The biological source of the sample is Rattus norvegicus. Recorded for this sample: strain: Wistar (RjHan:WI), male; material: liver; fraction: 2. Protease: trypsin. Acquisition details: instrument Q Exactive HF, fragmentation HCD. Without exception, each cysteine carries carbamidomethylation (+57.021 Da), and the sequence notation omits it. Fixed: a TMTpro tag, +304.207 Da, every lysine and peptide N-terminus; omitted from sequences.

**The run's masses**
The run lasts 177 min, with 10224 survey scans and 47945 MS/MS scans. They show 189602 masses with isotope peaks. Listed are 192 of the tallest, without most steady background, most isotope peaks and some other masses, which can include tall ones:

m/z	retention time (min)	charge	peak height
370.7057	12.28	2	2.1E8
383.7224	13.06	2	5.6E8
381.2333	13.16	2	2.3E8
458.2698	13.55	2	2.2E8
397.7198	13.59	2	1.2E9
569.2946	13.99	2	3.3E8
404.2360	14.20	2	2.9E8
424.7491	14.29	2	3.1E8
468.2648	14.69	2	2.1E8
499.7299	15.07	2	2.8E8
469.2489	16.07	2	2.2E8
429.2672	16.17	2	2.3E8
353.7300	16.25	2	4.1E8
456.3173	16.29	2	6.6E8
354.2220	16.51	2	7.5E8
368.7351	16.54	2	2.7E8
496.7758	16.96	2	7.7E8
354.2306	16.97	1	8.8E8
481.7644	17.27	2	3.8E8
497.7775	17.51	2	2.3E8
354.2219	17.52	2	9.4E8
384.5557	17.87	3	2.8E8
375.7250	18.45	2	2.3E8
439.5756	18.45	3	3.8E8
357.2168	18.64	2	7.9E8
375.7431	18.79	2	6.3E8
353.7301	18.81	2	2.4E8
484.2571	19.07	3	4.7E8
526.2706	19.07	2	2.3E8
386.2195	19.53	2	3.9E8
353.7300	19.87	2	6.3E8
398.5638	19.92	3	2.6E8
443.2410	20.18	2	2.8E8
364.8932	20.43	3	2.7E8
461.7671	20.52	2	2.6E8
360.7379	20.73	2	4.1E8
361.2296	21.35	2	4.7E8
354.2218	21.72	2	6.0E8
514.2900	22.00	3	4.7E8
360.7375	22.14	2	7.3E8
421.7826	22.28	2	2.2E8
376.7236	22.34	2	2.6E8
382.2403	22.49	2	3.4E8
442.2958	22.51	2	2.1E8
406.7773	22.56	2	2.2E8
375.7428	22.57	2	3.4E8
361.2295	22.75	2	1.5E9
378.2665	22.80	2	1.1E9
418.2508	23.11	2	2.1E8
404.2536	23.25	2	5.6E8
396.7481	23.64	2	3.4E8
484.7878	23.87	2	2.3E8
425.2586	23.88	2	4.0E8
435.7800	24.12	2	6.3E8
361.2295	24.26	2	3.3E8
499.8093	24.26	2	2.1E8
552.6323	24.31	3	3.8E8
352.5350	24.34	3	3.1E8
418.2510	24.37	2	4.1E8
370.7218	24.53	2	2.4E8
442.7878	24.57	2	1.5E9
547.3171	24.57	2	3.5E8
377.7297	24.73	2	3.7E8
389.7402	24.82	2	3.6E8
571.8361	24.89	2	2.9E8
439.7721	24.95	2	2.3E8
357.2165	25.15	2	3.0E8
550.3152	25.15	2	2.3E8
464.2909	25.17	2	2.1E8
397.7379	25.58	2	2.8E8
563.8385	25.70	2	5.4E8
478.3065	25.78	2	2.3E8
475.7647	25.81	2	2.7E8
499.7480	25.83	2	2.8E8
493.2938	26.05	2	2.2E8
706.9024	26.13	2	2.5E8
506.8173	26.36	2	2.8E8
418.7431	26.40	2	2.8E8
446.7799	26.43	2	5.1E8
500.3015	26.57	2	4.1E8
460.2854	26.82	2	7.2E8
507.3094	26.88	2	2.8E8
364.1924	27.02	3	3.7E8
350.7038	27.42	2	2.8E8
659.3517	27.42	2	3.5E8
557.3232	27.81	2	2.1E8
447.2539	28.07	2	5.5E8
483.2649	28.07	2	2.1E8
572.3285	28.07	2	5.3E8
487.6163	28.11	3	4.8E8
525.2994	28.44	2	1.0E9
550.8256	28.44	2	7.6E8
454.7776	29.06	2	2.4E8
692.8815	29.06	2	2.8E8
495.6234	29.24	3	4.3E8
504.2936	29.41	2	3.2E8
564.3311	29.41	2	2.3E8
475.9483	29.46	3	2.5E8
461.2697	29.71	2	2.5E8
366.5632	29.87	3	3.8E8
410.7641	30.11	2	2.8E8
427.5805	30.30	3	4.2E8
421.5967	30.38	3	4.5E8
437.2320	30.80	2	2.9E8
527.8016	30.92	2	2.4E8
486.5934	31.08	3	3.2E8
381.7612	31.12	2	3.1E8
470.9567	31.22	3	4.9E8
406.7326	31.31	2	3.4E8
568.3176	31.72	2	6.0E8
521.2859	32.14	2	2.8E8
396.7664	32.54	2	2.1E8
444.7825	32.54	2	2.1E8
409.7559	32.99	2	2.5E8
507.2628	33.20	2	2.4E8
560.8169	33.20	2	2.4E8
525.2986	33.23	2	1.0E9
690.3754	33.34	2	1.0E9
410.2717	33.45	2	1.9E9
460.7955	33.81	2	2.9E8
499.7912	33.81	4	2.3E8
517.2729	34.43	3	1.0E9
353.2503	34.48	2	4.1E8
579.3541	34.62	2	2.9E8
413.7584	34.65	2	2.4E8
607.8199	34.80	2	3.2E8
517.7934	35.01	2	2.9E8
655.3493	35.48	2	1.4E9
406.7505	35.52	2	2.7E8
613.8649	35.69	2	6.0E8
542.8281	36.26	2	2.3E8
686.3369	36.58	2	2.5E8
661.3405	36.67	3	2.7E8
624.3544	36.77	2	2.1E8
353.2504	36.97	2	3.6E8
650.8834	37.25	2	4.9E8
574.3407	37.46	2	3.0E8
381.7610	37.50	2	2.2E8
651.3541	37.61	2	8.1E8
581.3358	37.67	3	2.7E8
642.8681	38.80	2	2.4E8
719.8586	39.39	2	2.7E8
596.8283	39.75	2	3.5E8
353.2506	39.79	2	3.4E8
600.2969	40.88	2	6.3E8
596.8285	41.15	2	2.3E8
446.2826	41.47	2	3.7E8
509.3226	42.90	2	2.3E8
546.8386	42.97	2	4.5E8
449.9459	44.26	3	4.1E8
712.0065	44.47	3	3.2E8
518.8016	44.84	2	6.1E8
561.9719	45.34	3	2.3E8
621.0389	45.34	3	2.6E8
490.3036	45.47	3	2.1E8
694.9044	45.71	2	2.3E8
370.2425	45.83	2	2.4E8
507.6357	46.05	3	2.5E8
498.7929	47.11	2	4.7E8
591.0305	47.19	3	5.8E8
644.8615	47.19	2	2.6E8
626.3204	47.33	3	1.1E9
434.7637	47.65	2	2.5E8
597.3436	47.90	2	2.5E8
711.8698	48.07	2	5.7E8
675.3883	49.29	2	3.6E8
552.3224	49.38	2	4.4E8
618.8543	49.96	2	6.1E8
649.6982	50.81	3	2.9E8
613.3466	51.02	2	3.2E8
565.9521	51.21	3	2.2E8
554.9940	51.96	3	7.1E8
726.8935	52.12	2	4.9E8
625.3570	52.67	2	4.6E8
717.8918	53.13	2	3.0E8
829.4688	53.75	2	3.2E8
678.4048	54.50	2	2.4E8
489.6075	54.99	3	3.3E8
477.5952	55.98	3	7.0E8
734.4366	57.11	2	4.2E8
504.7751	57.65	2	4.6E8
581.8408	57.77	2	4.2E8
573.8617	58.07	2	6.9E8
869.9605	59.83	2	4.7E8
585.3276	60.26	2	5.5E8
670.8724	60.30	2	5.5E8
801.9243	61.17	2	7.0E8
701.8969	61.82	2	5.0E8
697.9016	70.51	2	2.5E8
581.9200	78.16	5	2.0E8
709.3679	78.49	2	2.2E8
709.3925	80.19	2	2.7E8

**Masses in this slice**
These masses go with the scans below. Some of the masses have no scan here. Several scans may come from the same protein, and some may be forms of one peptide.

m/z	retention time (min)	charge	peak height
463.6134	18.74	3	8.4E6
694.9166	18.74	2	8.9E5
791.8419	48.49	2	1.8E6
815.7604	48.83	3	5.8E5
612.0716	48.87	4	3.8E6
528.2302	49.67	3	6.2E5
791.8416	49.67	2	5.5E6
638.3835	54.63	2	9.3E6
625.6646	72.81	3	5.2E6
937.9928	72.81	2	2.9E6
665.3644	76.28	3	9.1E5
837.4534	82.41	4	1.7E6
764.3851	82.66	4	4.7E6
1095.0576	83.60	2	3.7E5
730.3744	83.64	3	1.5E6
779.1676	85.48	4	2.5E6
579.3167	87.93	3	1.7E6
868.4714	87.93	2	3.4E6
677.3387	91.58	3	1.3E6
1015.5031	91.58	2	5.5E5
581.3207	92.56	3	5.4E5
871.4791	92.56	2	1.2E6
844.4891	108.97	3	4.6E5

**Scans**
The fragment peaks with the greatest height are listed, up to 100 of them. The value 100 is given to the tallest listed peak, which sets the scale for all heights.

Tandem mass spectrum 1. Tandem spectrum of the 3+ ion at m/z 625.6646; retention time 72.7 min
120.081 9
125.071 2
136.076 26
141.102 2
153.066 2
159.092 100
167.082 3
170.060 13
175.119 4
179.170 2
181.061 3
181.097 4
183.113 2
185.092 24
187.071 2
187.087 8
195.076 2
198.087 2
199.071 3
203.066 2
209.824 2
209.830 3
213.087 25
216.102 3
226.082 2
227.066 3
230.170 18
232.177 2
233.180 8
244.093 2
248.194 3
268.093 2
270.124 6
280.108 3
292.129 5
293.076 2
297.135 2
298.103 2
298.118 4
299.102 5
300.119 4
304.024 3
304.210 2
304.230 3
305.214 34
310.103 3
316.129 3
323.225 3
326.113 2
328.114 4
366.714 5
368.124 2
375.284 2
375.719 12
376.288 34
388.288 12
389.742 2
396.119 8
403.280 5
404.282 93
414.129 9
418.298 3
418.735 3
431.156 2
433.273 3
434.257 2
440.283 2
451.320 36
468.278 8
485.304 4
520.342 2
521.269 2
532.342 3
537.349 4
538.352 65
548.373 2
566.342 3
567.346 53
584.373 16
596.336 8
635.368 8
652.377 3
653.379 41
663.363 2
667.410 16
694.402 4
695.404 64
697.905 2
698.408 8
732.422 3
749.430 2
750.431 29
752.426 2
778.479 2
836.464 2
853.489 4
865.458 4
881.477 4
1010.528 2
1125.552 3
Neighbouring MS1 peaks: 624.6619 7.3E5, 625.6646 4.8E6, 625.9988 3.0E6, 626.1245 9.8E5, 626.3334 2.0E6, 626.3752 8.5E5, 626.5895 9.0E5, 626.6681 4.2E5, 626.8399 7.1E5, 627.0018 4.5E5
Ion assignments: [(136.076, "imm(Y)"), (159.092, "imm(W)"), (185.092, "internal DP-CO"), (203.066, "internal DS"), (213.087, "internal DP"), (292.129, "internal YQ"), (298.118, "internal WE-H2O"), (300.119, "internal PDS"), (305.214, "intact tag"), (316.129, "internal WE"), (328.114, "internal DPD"), (366.714, "y4-H2O++"), (375.719, "y4++"), (376.288, "a1+"), (404.282, "b1+"), (431.156, "internal WED"), (451.320, "y1+"), (520.342, "y2-H2O+"), (538.352, "y2+"), (567.346, "b2+"), (635.368, "y3-H2O+"), (653.379, "y3+"), (667.410, "a3+"), (695.404, "b3+"), (732.422, "y4-H2O+"), (750.431, "y4+"), (853.489, "a4+"), (865.458, "y5+"), (881.477, "b4+"), (1010.528, "b5+"), (1125.552, "b6+")]
Top candidate: VYQWEDPDSK - 99%

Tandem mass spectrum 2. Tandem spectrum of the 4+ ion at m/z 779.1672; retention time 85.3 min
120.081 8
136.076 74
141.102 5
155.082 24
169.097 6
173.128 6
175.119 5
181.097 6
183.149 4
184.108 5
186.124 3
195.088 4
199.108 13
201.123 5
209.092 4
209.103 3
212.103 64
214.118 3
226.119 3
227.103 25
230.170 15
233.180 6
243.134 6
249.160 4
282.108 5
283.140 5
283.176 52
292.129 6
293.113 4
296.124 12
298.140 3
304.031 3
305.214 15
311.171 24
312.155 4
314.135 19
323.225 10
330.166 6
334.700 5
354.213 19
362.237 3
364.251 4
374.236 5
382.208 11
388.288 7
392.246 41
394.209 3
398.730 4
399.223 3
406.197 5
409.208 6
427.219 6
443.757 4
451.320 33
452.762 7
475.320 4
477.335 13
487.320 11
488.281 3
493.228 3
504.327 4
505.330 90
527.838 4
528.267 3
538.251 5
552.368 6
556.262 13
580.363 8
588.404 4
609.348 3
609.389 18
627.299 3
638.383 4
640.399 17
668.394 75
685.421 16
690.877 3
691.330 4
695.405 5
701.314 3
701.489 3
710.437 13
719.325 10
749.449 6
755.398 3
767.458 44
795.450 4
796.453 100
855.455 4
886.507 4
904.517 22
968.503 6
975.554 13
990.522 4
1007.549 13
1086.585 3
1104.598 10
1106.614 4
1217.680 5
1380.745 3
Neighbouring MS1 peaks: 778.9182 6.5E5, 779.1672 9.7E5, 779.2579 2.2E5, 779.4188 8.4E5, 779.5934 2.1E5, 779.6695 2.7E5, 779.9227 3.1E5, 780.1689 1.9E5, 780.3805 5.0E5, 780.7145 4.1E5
Ion assignments: [(136.076, "imm(Y)"), (141.102, "internal AP-CO"), (155.082, "internal PG"), (169.097, "internal AP"), (173.128, "internal SL-CO"), (195.088, "internal HG"), (199.108, "internal PE-CO"), (201.123, "internal SL"), (209.092, "internal PE-H2O"), (209.103, "internal AH"), (212.103, "internal PGG"), (214.118, "internal GGV"), (226.119, "internal QP"), (227.103, "internal PE"), (243.134, "internal LE"), (283.140, "internal QPG"), (292.129, "internal YQ"), (293.113, "internal EY"), (296.124, "internal PES-H2O"), (298.140, "internal APE"), (305.214, "intact tag"), (311.171, "internal PGGV"), (312.155, "internal ESL-H2O"), (314.135, "internal PES"), (330.166, "internal ESL"), (364.251, "a1+"), (382.208, "internal PGGVA"), (392.246, "b1+"), (406.197, "internal LEY"), (427.219, "internal PESL"), (443.757, "y6-H2O++"), (451.320, "y1+"), (452.762, "y6++"), (477.335, "a2+"), (487.320, "b2-H2O+"), (488.281, "y7++"), (493.228, "internal SLEY"), (505.330, "b2+"), (552.368, "y2+"), (556.262, "internal PESLE"), (609.348, "y9++"), (609.389, "y3+"), (640.399, "a3+"), (668.394, "b3+"), (690.877, "y10++"), (710.437, "y4+"), (719.325, "internal PESLEY"), (749.449, "y5-H2O+"), (755.398, "y11++"), (767.458, "y5+"), (796.453, "b4+"), (855.455, "y13++"), (886.507, "y6-H2O+"), (904.517, "y6+"), (968.503, "y15++"), (975.554, "y7+"), (990.522, "b7-NH3+"), (1007.549, "b7+"), (1086.585, "y8-H2O+"), (1104.598, "y8+"), (1106.614, "b8+"), (1217.680, "y9+"), (1380.745, "y10+")]
Top candidate: SLYQPGGVAPESLEYIEAHGTGTK as its M+1 isotope - 99%

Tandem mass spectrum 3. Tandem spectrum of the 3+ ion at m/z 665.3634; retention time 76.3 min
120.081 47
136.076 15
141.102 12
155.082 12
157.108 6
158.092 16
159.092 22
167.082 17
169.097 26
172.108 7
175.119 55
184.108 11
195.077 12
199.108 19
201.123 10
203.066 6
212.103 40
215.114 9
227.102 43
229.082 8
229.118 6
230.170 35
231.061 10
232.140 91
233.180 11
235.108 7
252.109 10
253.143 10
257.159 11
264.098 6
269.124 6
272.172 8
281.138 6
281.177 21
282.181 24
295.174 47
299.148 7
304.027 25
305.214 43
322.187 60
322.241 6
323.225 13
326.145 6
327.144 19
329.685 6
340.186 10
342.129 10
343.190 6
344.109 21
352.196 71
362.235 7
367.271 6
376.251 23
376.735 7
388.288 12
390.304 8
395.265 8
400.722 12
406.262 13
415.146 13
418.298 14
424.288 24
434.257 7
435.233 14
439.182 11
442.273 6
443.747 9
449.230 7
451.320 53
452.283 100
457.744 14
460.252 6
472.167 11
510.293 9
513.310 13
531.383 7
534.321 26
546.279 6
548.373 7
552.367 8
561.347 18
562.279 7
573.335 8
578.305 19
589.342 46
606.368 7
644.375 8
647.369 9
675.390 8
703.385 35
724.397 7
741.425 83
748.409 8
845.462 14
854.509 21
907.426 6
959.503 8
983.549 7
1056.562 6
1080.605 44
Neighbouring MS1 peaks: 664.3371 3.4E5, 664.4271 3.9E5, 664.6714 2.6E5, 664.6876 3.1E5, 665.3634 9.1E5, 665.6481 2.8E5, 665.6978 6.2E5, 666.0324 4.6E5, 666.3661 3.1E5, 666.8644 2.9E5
Ion assignments: [(120.081, "imm(F)"), (141.102, "internal PA-CO"), (157.108, "y1-H2O+"), (158.092, "y1-NH3+"), (169.097, "internal PA"), (175.119, "y1+"), (184.108, "internal NP-CO"), (199.108, "internal PE-CO"), (201.123, "internal LD-CO"), (212.103, "internal NP"), (215.114, "y2-NH3+"), (227.102, "internal PE"), (229.118, "internal LD"), (232.140, "y2+"), (252.109, "internal HN"), (282.181, "internal IPA"), (295.174, "b2++"), (305.214, "intact tag"), (326.145, "internal NPN"), (340.186, "internal PEI"), (343.190, "b3-H2O++"), (352.196, "b3++"), (395.265, "internal IPAL"), (400.722, "b4++"), (424.288, "a1+"), (449.230, "b5-NH3++"), (452.283, "b1+"), (457.744, "b5++"), (460.252, "y4+"), (510.293, "internal PALLD"), (561.347, "a2+"), (562.279, "b7-NH3++"), (573.335, "y5+"), (589.342, "b2+"), (644.375, "y6+"), (675.390, "a3+"), (703.385, "b3+"), (724.397, "y7-NH3+"), (741.425, "y7+"), (854.509, "y8+"), (983.549, "y9+"), (1080.605, "y10+")]
Top candidate: FHNPNPEIPALLDGR - 99%

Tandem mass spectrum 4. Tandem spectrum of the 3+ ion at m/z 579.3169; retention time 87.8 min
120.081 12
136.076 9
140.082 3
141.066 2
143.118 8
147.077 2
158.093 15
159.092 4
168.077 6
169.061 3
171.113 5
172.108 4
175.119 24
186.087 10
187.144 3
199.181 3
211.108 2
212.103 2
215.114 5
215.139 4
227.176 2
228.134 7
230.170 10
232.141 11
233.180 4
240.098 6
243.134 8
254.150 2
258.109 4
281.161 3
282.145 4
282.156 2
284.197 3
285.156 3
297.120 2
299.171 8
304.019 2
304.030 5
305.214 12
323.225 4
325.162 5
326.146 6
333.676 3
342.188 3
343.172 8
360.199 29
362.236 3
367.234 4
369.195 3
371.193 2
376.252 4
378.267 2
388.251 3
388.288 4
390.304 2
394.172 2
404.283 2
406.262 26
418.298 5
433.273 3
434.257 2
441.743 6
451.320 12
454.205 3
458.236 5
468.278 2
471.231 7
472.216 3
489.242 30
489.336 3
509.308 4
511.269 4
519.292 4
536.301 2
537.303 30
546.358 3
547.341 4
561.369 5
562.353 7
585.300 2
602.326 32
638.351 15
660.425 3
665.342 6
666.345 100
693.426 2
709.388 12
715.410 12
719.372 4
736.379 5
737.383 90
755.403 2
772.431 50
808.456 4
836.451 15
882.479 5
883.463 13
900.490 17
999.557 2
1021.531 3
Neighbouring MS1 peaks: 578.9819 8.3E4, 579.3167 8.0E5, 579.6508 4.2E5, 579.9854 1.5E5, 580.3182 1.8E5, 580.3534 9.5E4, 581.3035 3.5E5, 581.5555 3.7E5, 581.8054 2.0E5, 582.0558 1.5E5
Ion assignments: [(143.118, "internal AV-CO"), (158.093, "y1-NH3+"), (171.113, "internal AV"), (175.119, "y1+"), (186.087, "internal QG"), (199.181, "internal LL-CO"), (215.114, "y2-NH3+"), (215.139, "internal LE-CO"), (227.176, "internal LL"), (228.134, "internal VQ"), (232.141, "y2+"), (240.098, "internal EQ-H2O"), (243.134, "internal LE"), (258.109, "internal EQ"), (284.197, "internal GLL"), (285.156, "internal VQG"), (299.171, "internal AVQ"), (305.214, "intact tag"), (342.188, "y3-H2O+"), (343.172, "y3-NH3+"), (360.199, "y3+"), (371.193, "internal LEQ"), (378.267, "a1+"), (406.262, "b1+"), (441.743, "y8-H2O++"), (471.231, "y4-H2O+"), (472.216, "y4-NH3+"), (489.242, "y4+"), (509.308, "a2+"), (519.292, "b2-H2O+"), (537.303, "b2+"), (585.300, "y5-NH3+"), (602.326, "y5+"), (638.351, "a3+"), (666.345, "b3+"), (709.388, "a4+"), (715.410, "y6+"), (719.372, "b4-H2O+"), (737.383, "b4+"), (755.403, "y7-NH3+"), (772.431, "y7+"), (808.456, "a5+"), (836.451, "b5+"), (882.479, "y8-H2O+"), (883.463, "y8-NH3+"), (900.490, "y8+"), (999.557, "y9+"), (1021.531, "b7+")]
Top candidate: TMEAVQGLLEQGR - 99%

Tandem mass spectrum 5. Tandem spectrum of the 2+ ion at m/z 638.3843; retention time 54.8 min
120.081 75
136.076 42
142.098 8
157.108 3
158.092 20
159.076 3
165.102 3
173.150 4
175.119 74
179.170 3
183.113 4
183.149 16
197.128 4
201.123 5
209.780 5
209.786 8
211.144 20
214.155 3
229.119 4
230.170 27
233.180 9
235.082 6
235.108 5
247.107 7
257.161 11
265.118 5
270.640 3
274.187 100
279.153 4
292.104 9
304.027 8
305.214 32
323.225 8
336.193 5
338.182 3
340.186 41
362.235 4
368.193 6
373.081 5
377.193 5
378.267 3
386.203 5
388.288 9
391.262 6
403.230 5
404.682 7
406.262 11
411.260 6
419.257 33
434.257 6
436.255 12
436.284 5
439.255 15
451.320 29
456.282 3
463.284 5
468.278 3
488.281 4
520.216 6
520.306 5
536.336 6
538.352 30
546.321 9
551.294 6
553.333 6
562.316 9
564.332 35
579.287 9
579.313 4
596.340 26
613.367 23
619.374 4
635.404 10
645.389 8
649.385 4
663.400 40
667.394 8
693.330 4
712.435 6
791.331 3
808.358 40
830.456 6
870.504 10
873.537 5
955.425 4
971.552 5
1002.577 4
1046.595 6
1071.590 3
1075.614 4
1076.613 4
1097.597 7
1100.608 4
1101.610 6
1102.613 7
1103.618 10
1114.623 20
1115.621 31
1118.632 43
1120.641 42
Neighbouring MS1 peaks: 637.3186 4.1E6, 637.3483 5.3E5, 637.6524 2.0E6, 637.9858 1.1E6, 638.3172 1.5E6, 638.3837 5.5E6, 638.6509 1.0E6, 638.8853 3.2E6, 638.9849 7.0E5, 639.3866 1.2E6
Ion assignments: [(157.108, "y1-H2O+"), (158.092, "y1-NH3+"), (175.119, "y1+"), (257.161, "y2-NH3+"), (274.187, "y2+"), (305.214, "intact tag"), (340.186, "internal PLE"), (378.267, "a1+"), (386.203, "y3-NH3+"), (403.230, "y3+"), (406.262, "b1+"), (411.260, "internal TVPL"), (439.255, "internal VPLE"), (463.284, "b2+"), (536.336, "a3+"), (546.321, "b3-H2O+"), (564.332, "b3+"), (596.340, "y5-NH3+"), (613.367, "y5+"), (635.404, "a4+"), (645.389, "b4-H2O+"), (663.400, "b4+"), (712.435, "y6+"), (870.504, "y8+"), (873.537, "b6+"), (1002.577, "b7+")]
Top candidate: TGTVPLEVR - 99%

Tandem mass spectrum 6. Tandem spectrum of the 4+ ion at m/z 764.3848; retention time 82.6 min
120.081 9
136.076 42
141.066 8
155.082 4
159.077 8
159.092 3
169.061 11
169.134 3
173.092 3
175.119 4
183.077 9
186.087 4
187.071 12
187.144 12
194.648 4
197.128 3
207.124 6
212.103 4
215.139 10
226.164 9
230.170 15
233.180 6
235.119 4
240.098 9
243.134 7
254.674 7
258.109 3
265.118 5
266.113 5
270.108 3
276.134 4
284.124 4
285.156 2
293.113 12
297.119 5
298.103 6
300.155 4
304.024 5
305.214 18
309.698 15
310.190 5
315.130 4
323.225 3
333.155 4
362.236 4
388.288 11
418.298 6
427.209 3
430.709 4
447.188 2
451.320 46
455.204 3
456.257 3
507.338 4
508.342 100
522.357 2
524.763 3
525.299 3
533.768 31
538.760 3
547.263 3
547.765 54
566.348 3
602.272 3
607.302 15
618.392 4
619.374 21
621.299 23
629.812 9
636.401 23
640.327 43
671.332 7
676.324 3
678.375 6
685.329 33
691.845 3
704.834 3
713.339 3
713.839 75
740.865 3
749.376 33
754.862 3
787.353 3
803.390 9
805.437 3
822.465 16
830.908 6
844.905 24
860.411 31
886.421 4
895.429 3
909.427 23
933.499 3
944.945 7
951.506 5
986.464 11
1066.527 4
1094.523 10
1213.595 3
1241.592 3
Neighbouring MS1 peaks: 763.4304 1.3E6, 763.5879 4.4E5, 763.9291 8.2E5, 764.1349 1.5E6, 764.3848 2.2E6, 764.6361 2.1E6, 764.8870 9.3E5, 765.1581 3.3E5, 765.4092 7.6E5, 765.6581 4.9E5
Ion assignments: [(120.081, "imm(F)"), (136.076, "imm(Y)"), (155.082, "internal GP"), (159.077, "internal EG-CO"), (169.061, "internal EG-H2O"), (173.092, "internal AT"), (186.087, "internal QG"), (187.071, "internal EG"), (187.144, "internal TL-CO"), (197.128, "internal TL-H2O"), (207.124, "internal PH-CO"), (215.139, "internal TL"), (226.164, "y1++"), (235.119, "internal PH"), (240.098, "internal EQ-H2O"), (243.134, "internal LE"), (254.674, "y2++"), (258.109, "internal EQ"), (265.118, "internal YE-CO"), (276.134, "internal FQ"), (285.156, "internal QGV"), (293.113, "internal YE"), (297.119, "internal GEQ-H2O"), (300.155, "internal LEG"), (305.214, "intact tag"), (310.190, "y3-NH3++"), (315.130, "internal GEQ"), (333.155, "internal FQG"), (362.236, "b1+"), (451.320, "y1+"), (455.204, "internal YGPH"), (508.342, "y2+"), (525.299, "b2+"), (538.760, "b7-H2O++"), (547.765, "b7++"), (618.392, "y3-H2O+"), (619.374, "y3-NH3+"), (621.299, "b8++"), (636.401, "y3+"), (640.327, "b3+"), (676.324, "b9-H2O++"), (685.329, "b9++"), (704.834, "b10-H2O++"), (713.839, "b10++"), (754.862, "b11-NH3++"), (803.390, "b4+"), (805.437, "y5-NH3+"), (822.465, "y5+"), (844.905, "b12++"), (860.411, "b5+"), (909.427, "b13++"), (933.499, "y6-H2O+"), (944.945, "b14++"), (951.506, "y6+"), (986.464, "b15-H2O++"), (1066.527, "a7+"), (1094.523, "b7+"), (1213.595, "a8+"), (1241.592, "b8+")]
Top candidate: GYDYGPHFQGVYEATLEGEQGK as its M+1 isotope - 99%

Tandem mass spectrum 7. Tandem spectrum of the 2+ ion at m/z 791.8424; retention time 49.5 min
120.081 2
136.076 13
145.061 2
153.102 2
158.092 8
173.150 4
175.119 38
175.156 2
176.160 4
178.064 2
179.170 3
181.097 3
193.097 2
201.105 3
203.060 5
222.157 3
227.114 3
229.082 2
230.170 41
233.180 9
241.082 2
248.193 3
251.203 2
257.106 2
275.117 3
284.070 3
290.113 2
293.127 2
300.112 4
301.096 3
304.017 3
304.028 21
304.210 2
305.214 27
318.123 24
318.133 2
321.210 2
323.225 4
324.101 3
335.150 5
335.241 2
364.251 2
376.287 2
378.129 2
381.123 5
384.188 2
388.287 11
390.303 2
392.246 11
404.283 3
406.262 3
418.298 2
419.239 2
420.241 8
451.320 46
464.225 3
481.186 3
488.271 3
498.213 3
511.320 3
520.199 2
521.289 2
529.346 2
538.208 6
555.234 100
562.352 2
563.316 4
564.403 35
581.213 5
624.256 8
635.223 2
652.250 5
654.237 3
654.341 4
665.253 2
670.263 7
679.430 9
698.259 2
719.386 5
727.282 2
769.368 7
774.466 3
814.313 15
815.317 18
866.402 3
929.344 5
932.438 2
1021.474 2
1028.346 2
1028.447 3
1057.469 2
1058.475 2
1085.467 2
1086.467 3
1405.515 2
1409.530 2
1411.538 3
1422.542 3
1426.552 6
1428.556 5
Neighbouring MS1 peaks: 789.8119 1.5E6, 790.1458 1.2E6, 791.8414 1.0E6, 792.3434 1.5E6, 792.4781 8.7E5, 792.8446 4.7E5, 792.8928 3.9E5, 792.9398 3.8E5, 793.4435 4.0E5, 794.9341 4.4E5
Ion assignments: [(120.081, "imm(F)"), (136.076, "imm(Y)"), (158.092, "y1-NH3+"), (175.119, "y1+"), (305.214, "intact tag"), (318.123, "y2-NH3+"), (335.150, "y2+"), (364.251, "a1+"), (378.129, "internal FDD"), (381.123, "internal GYC"), (392.246, "b1+"), (481.186, "y3-NH3+"), (498.213, "y3+"), (511.320, "a2+"), (538.208, "y4-NH3+"), (555.234, "y4+"), (654.341, "b3+"), (670.263, "y5+"), (727.282, "y6+"), (769.368, "b4+"), (814.313, "y7+"), (929.344, "y8+"), (1028.447, "b7+"), (1057.469, "a8+"), (1058.475, "a8+ isotope"), (1085.467, "b8+")]
Top candidate: SFDDSGN(deam)GYCR - 99%

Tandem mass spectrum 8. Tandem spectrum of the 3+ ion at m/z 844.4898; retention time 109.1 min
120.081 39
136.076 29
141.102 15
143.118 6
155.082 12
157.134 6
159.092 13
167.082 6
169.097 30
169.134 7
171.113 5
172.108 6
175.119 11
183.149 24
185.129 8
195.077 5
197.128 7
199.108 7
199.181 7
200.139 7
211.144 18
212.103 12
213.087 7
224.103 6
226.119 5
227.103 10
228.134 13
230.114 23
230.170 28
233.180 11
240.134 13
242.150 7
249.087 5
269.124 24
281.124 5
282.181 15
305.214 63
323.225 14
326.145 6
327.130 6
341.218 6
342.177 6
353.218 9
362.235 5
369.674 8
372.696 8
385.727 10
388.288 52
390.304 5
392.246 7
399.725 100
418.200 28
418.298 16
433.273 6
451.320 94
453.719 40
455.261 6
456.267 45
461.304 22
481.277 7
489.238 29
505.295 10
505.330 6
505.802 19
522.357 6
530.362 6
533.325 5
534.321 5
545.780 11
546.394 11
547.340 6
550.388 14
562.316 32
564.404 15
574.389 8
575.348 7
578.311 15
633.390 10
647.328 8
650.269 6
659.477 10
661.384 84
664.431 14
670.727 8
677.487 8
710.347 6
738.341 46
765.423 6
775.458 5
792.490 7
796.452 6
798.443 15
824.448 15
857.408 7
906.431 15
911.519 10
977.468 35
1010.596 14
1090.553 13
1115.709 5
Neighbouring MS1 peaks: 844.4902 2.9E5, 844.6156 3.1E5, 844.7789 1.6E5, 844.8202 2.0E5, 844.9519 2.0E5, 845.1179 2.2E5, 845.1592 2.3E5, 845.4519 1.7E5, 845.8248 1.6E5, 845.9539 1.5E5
Ion assignments: [(212.103, "y2-H2O+"), (213.087, "y2-NH3+"), (230.114, "y2+"), (305.214, "intact tag"), (392.246, "b1+"), (578.311, "b3+"), (710.347, "a4+"), (738.341, "b4+"), (906.431, "b6+"), (977.468, "b7+"), (1090.553, "b8+"), (1115.709, "y7+")]
Top candidate: SGECPAAIVGGINLLLKPN - 90%

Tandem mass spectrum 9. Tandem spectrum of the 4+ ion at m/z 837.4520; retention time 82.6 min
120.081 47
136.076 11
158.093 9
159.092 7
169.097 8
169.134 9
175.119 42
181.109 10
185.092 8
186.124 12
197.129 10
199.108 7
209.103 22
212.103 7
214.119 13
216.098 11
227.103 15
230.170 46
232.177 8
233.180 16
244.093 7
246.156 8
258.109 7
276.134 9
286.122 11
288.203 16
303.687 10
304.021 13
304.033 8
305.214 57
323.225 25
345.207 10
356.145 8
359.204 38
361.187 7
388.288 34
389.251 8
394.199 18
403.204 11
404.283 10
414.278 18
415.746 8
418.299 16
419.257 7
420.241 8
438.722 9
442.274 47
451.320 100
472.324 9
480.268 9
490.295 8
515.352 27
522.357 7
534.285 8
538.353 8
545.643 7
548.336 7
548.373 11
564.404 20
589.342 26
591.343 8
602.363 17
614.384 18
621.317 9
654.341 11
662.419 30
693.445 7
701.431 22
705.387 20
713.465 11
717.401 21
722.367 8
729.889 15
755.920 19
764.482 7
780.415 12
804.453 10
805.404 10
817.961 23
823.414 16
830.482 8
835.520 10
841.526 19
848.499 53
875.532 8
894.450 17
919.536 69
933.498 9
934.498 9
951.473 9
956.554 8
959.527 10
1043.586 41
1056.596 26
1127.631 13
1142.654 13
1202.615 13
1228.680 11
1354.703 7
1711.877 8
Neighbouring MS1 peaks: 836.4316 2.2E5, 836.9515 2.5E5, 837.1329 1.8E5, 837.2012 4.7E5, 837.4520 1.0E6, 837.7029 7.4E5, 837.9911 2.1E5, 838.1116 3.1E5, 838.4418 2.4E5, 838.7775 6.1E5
Ion assignments: [(120.081, "imm(F)"), (158.093, "y1-NH3+"), (175.119, "y1+"), (186.124, "y3-H2O++"), (305.214, "intact tag"), (356.145, "internal PEE"), (359.204, "b3++"), (361.187, "internal FVN"), (389.251, "y3+"), (414.278, "a1+"), (415.746, "b4++"), (442.274, "b1+"), (480.268, "b5++"), (545.643, "b8+++"), (589.342, "b2+"), (602.363, "y5+"), (701.431, "y6+"), (717.401, "b3+"), (817.961, "b8++"), (830.482, "b4+"), (848.499, "y7+"), (919.536, "y8+"), (959.527, "b5+"), (1056.596, "y9+"), (1127.631, "y10+"), (1202.615, "b7+"), (1228.680, "y11+"), (1711.877, "y15+")]
Top candidate: HFQLEQDKPEEQTAHAFVNVLTR as its M+1 isotope - 99%

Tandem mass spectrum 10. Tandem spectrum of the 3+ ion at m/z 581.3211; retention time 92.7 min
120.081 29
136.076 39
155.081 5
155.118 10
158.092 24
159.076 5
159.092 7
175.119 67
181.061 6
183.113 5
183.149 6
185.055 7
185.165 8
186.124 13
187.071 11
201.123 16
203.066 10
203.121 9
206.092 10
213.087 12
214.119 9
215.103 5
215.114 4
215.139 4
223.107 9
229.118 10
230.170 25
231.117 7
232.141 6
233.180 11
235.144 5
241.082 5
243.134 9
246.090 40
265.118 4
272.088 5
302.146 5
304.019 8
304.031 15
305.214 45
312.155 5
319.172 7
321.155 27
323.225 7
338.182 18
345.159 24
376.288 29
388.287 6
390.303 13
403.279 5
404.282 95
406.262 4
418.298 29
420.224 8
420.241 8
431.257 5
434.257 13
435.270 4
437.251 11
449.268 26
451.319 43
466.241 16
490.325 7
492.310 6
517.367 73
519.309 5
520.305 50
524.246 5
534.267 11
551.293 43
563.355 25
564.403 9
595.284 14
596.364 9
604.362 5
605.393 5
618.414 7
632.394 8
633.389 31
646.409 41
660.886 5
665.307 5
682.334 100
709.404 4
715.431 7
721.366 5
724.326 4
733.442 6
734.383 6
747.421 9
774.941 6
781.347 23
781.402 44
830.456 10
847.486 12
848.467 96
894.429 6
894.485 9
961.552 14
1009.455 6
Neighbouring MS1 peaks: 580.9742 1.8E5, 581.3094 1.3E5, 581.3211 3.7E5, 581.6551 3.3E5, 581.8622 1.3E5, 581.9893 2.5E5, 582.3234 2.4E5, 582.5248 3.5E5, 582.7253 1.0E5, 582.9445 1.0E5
Ion assignments: [(136.076, "imm(Y)"), (158.092, "y1-NH3+"), (175.119, "y1+"), (185.055, "internal SD-H2O"), (186.124, "internal NV-CO"), (201.123, "internal DL-CO"), (203.066, "internal SD"), (203.121, "internal VM-CO"), (214.119, "internal NV"), (215.139, "internal LE-CO"), (229.118, "internal DL"), (231.117, "internal VM"), (243.134, "internal LE"), (246.090, "internal MN"), (305.214, "intact tag"), (321.155, "y2-NH3+"), (338.182, "y2+"), (345.159, "internal VMN"), (376.288, "a1+"), (404.282, "b1+"), (420.224, "y3-NH3+"), (437.251, "y3+"), (517.367, "b2+"), (534.267, "y4-NH3+"), (551.293, "y4+"), (618.414, "a3+"), (646.409, "b3+"), (665.307, "y5-NH3+"), (682.334, "y5+"), (715.431, "b4-H2O+"), (733.442, "b4+"), (781.402, "y6+"), (830.456, "b5-H2O+"), (848.467, "b5+"), (894.485, "y7+"), (961.552, "b6+")]
Top candidate: VLESDLVMNVYR - 99%

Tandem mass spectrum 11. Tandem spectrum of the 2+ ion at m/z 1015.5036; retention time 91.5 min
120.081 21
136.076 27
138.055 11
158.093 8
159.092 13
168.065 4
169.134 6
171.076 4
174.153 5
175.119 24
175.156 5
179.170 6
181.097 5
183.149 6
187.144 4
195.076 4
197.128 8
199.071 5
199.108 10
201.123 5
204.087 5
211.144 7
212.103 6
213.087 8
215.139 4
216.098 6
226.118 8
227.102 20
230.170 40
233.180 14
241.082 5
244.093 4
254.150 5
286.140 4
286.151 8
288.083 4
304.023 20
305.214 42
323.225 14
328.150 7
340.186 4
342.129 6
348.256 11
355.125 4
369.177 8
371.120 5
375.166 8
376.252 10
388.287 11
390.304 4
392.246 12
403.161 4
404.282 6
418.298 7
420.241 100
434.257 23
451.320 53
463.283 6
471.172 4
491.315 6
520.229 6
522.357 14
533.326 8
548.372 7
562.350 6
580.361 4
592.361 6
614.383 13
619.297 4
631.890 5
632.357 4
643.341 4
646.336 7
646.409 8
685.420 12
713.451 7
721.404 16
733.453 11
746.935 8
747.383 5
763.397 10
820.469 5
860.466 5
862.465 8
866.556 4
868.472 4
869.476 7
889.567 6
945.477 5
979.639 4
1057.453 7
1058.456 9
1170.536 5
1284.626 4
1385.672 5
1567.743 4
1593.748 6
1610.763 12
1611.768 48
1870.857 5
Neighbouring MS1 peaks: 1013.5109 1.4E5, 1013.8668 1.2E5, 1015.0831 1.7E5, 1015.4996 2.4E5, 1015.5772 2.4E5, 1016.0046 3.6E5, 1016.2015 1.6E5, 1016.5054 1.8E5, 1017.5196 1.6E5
Ion assignments: [(136.076, "imm(Y)"), (158.093, "y1-NH3+"), (175.119, "y1+"), (286.151, "y2-NH3+"), (305.214, "intact tag"), (328.150, "internal PET"), (375.166, "internal SMVG"), (392.246, "a1+"), (420.241, "b1+"), (520.229, "y4+"), (619.297, "y5+"), (646.336, "b3+"), (747.383, "b4+"), (860.466, "b5+"), (1057.453, "y9+"), (1058.456, "y9+ isotope"), (1170.536, "y10+"), (1593.748, "y14-NH3+"), (1610.763, "y14+")]
Top candidate: DPETLLGYSMVGCQR - 99%

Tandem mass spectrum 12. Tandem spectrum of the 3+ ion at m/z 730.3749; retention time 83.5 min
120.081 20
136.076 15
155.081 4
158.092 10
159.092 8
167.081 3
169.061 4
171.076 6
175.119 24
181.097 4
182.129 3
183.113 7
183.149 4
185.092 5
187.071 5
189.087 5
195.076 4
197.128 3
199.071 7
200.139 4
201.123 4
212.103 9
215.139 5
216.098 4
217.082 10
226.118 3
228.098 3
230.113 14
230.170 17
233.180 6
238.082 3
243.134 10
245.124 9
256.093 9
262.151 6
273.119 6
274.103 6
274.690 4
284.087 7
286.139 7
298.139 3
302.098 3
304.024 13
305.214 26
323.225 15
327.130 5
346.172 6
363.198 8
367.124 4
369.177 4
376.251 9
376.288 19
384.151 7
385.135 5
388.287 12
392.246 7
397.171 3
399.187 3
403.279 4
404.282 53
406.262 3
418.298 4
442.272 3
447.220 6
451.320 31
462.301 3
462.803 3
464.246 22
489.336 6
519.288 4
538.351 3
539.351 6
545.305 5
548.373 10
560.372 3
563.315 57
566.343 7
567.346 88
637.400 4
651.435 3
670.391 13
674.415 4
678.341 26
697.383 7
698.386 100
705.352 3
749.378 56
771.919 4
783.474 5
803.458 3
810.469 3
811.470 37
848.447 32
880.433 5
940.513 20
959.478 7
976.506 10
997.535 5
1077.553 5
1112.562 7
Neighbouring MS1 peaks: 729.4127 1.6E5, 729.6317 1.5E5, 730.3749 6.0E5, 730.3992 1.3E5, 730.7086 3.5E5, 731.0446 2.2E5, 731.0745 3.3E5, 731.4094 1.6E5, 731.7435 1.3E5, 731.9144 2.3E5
Ion assignments: [(136.076, "imm(Y)"), (158.092, "y1-NH3+"), (169.061, "internal EG-H2O"), (171.076, "internal TS-H2O"), (175.119, "y1+"), (183.113, "internal VT-H2O"), (187.071, "internal EG"), (189.087, "internal TS"), (199.071, "internal DT-H2O"), (201.123, "internal VT"), (212.103, "internal TQ-H2O"), (215.139, "internal LE-CO"), (217.082, "internal DT"), (230.113, "internal TQ"), (243.134, "internal LE"), (245.124, "y2-NH3+"), (256.093, "internal GDT-H2O"), (262.151, "y2+"), (274.103, "internal GDT"), (284.087, "internal EGD-H2O"), (286.139, "internal VAD"), (302.098, "internal EGD"), (305.214, "intact tag"), (346.172, "y3-NH3+"), (363.198, "y3+"), (376.288, "a1+"), (404.282, "b1+"), (447.220, "y4-NH3+"), (464.246, "y4+"), (539.351, "a2+"), (545.305, "y5-H2O+"), (563.315, "y5+"), (567.346, "b2+"), (670.391, "a3+"), (678.341, "y6+"), (698.386, "b3+"), (749.378, "y7+"), (783.474, "a4+"), (811.470, "b4+"), (848.447, "y8+"), (940.513, "b5+"), (959.478, "y9-NH3+"), (976.506, "y9+"), (997.535, "b6+"), (1077.553, "y10+"), (1112.562, "b7+")]
Top candidate: VYMLEGDTQVADVTTSR - 99%

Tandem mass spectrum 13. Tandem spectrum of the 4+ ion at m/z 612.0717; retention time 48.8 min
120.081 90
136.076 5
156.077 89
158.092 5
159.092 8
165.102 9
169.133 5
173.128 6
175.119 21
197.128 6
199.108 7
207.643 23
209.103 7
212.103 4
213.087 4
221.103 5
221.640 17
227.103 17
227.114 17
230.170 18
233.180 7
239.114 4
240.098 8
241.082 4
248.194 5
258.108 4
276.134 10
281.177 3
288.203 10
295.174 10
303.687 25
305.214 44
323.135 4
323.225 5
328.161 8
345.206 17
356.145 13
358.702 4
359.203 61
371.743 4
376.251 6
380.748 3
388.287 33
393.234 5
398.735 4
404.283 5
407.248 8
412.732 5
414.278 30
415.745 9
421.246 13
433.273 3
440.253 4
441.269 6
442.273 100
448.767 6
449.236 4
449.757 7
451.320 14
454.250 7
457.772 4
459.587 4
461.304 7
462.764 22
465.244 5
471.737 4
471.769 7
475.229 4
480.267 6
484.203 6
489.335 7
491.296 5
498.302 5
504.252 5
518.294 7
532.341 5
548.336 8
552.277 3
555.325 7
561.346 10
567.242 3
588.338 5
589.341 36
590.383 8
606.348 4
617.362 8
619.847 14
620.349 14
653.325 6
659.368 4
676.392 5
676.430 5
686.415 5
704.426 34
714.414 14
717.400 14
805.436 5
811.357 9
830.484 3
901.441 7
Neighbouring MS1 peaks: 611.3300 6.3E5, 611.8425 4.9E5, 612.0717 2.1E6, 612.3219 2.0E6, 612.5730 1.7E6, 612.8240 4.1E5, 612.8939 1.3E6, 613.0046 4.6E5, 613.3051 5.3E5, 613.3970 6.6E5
Ion assignments: [(120.081, "imm(F)"), (156.077, "y1+"), (199.108, "internal PE-CO"), (209.103, "y2-H2O+"), (221.640, "b1++"), (227.103, "internal PE"), (227.114, "y2+"), (240.098, "internal EQ-H2O"), (258.108, "internal EQ"), (276.134, "internal FQ"), (295.174, "b2++"), (305.214, "intact tag"), (328.161, "y3+"), (356.145, "internal PEE"), (359.203, "b3++"), (414.278, "a1+"), (415.745, "b4++"), (442.273, "b1+"), (480.267, "b5++"), (484.203, "internal PEEQ"), (548.336, "internal DK"), (561.346, "a2+"), (589.341, "b2+"), (676.392, "internal QDK"), (717.400, "b3+"), (805.436, "internal EQDK"), (811.357, "y7+"), (830.484, "b4+")]
Top candidate: HFQLEQDKPEEQTAH - 99%

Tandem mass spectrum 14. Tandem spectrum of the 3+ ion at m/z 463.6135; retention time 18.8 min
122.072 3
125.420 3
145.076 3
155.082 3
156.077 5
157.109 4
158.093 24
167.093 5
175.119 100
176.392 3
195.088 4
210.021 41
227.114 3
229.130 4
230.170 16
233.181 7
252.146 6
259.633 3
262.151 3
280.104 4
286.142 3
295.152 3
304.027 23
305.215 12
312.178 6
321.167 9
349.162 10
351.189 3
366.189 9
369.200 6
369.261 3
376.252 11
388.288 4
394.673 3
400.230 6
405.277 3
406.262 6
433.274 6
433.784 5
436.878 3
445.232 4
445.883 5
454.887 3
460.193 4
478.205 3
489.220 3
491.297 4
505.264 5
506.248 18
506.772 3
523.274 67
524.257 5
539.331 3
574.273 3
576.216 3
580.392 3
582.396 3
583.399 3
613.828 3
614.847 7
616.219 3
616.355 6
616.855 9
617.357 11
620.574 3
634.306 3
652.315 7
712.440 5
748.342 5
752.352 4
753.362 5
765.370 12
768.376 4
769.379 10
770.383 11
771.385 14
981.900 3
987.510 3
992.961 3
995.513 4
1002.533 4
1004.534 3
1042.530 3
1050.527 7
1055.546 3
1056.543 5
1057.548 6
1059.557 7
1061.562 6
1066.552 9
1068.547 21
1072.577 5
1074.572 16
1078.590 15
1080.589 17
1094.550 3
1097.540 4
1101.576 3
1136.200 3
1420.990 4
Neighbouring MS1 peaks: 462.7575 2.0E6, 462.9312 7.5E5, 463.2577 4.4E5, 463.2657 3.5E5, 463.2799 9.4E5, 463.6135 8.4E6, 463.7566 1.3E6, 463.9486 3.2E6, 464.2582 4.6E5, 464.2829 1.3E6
Ion assignments: [(157.109, "y1-H2O+"), (158.093, "y1-NH3+"), (175.119, "y1+"), (295.152, "y2-NH3+"), (305.215, "intact tag"), (312.178, "y2+"), (349.162, "internal PGGH"), (351.189, "y3-H2O+"), (369.200, "y3+"), (369.261, "b1++"), (433.784, "b2++"), (506.248, "y5-NH3+"), (523.274, "y5+"), (539.331, "b5++"), (634.306, "y6-H2O+"), (652.315, "y6+")]
Top candidate: KEPGGHR - 98%

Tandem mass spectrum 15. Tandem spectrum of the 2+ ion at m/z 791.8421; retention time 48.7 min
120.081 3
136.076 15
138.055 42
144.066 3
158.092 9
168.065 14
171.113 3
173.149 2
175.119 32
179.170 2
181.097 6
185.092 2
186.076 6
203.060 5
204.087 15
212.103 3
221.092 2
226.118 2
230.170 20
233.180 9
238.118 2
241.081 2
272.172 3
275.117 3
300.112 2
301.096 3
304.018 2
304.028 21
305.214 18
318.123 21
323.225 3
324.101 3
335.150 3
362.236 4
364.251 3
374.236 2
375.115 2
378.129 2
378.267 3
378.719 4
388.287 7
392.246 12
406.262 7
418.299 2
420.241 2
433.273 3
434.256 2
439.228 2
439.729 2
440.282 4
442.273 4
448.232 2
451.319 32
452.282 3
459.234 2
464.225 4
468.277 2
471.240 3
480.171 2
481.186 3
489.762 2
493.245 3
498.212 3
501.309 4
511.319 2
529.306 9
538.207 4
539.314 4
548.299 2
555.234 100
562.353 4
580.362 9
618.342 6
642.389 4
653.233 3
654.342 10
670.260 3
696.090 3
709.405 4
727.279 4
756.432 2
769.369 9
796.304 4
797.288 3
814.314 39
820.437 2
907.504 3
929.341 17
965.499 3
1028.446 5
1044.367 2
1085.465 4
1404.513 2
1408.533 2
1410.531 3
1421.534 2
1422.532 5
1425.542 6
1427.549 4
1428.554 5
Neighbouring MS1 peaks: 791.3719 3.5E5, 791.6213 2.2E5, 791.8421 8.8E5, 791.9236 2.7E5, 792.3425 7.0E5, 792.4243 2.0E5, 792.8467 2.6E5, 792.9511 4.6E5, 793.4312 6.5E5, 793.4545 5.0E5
Same precursor as scan 7. Recurring here: scan 7's y1+, y2+, y3+, y4+, y5+, y6+, y7+ and y8+.
Ion assignments: [(120.081, "imm(F)"), (136.076, "imm(Y)"), (158.092, "y1-NH3+"), (175.119, "y1+"), (221.092, "internal GY"), (305.214, "intact tag"), (318.123, "y2-NH3+"), (324.101, "internal YC"), (335.150, "y2+"), (364.251, "a1+"), (375.115, "internal DDSG"), (378.129, "internal FDD"), (392.246, "b1+"), (481.186, "y3-NH3+"), (498.212, "y3+"), (511.319, "a2+"), (538.207, "y4-NH3+"), (539.314, "b2+"), (555.234, "y4+"), (653.233, "y5-NH3+"), (654.342, "b3+"), (670.260, "y5+"), (727.279, "y6+"), (769.369, "b4+"), (796.304, "y7-H2O+"), (797.288, "y7-NH3+"), (814.314, "y7+"), (929.341, "y8+"), (1028.446, "b7+"), (1044.367, "y9+"), (1085.465, "b8+")]
Top candidate: SFDDSGN(deam)GYCR - 99%

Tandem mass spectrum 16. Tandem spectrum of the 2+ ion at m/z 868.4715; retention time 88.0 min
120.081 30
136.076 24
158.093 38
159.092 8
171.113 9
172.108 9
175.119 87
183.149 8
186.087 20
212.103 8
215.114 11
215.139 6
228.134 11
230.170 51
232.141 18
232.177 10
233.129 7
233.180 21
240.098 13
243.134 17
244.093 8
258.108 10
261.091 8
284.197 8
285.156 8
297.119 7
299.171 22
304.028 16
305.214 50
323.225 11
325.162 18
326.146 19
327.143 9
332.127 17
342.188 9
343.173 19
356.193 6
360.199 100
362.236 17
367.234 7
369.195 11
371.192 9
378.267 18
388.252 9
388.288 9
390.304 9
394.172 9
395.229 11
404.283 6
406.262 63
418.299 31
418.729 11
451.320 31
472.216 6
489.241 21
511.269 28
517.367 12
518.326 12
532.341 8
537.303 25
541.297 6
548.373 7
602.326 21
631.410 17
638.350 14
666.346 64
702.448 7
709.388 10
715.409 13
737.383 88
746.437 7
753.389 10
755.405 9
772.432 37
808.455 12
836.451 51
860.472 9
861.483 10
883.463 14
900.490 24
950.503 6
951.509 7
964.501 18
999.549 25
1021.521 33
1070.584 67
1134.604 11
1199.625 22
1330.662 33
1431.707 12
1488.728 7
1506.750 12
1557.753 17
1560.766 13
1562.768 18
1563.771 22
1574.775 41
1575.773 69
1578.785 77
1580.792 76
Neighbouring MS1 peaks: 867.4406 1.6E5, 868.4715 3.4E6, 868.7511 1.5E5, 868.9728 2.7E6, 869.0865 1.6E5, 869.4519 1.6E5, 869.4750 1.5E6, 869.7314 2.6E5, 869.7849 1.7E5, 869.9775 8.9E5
The same neutral mass as scan 4, in a different charge state and at about the same time. The peaks in common include that scan's y2+, y3+, y4+, y5+, y6+, y7+, y8+ and y9+.
Ion assignments: [(158.093, "y1-NH3+"), (171.113, "internal AV"), (175.119, "y1+"), (186.087, "internal QG"), (215.114, "y2-NH3+"), (215.139, "internal LE-CO"), (228.134, "internal VQ"), (232.141, "y2+"), (240.098, "internal EQ-H2O"), (243.134, "internal LE"), (258.108, "internal EQ"), (261.091, "internal ME"), (284.197, "internal GLL"), (285.156, "internal VQG"), (299.171, "internal AVQ"), (305.214, "intact tag"), (332.127, "internal MEA"), (342.188, "y3-H2O+"), (343.173, "y3-NH3+"), (356.193, "internal AVQG"), (360.199, "y3+"), (371.192, "internal LEQ"), (378.267, "a1+"), (406.262, "b1+"), (472.216, "y4-NH3+"), (489.241, "y4+"), (537.303, "b2+"), (602.326, "y5+"), (638.350, "a3+"), (666.346, "b3+"), (709.388, "a4+"), (715.409, "y6+"), (737.383, "b4+"), (755.405, "y7-NH3+"), (772.432, "y7+"), (808.455, "a5+"), (836.451, "b5+"), (883.463, "y8-NH3+"), (900.490, "y8+"), (964.501, "b6+"), (999.549, "y9+"), (1134.604, "b8+")]
Top candidate: TMEAVQGLLEQGR - 99%

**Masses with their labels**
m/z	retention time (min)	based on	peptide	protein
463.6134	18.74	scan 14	KEPGGHR	Fasn
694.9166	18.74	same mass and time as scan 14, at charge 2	KEPGGHR	Fasn
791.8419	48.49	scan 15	SFDDSGN(deam)GYCR	Fasn
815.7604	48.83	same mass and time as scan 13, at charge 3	HFQLEQDKPEEQTAH	Fasn
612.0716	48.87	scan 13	HFQLEQDKPEEQTAH	Fasn
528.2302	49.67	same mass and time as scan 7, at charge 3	SFDDSGN(deam)GYCR	Fasn
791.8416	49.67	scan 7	SFDDSGN(deam)GYCR	Fasn
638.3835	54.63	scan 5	TGTVPLEVR	Fasn
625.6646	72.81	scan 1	VYQWEDPDSK	Fasn
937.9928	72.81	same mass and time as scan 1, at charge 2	VYQWEDPDSK	Fasn
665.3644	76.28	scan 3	FHNPNPEIPALLDGR	Fasn
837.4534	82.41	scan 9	HFQLEQDKPEEQTAHAFVNVLTR as its M+1 isotope	Fasn
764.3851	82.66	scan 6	GYDYGPHFQGVYEATLEGEQGK as its M+1 isotope	Fasn
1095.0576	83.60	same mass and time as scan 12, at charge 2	VYMLEGDTQVADVTTSR	Fasn
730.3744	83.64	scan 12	VYMLEGDTQVADVTTSR	Fasn
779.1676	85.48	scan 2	SLYQPGGVAPESLEYIEAHGTGTK as its M+1 isotope	Fasn
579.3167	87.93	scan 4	TMEAVQGLLEQGR	Fasn
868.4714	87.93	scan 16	TMEAVQGLLEQGR	Fasn
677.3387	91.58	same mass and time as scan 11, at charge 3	DPETLLGYSMVGCQR	Fasn
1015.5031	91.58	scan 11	DPETLLGYSMVGCQR	Fasn
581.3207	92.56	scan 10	VLESDLVMNVYR	Fasn
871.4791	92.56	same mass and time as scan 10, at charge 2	VLESDLVMNVYR	Fasn
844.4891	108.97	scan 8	SGECPAAIVGGINLLLKPN	Fasn

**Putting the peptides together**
- Scans 1, 2, 3, 4, 5, 6, 7, 8, 9, 10, 11, 12, 13, 14, 15 and 16: 14 peptides of Fatty acid synthase (Fasn, P12785). These scans cover residues 123-137, 177-195, 214-224, 275-298, 359-373, 430-442, 928-936, 958-967, 999-1020, 1067-1083, 1455-1461, 1489-1500 and 1509-1531 of its 2505 residues.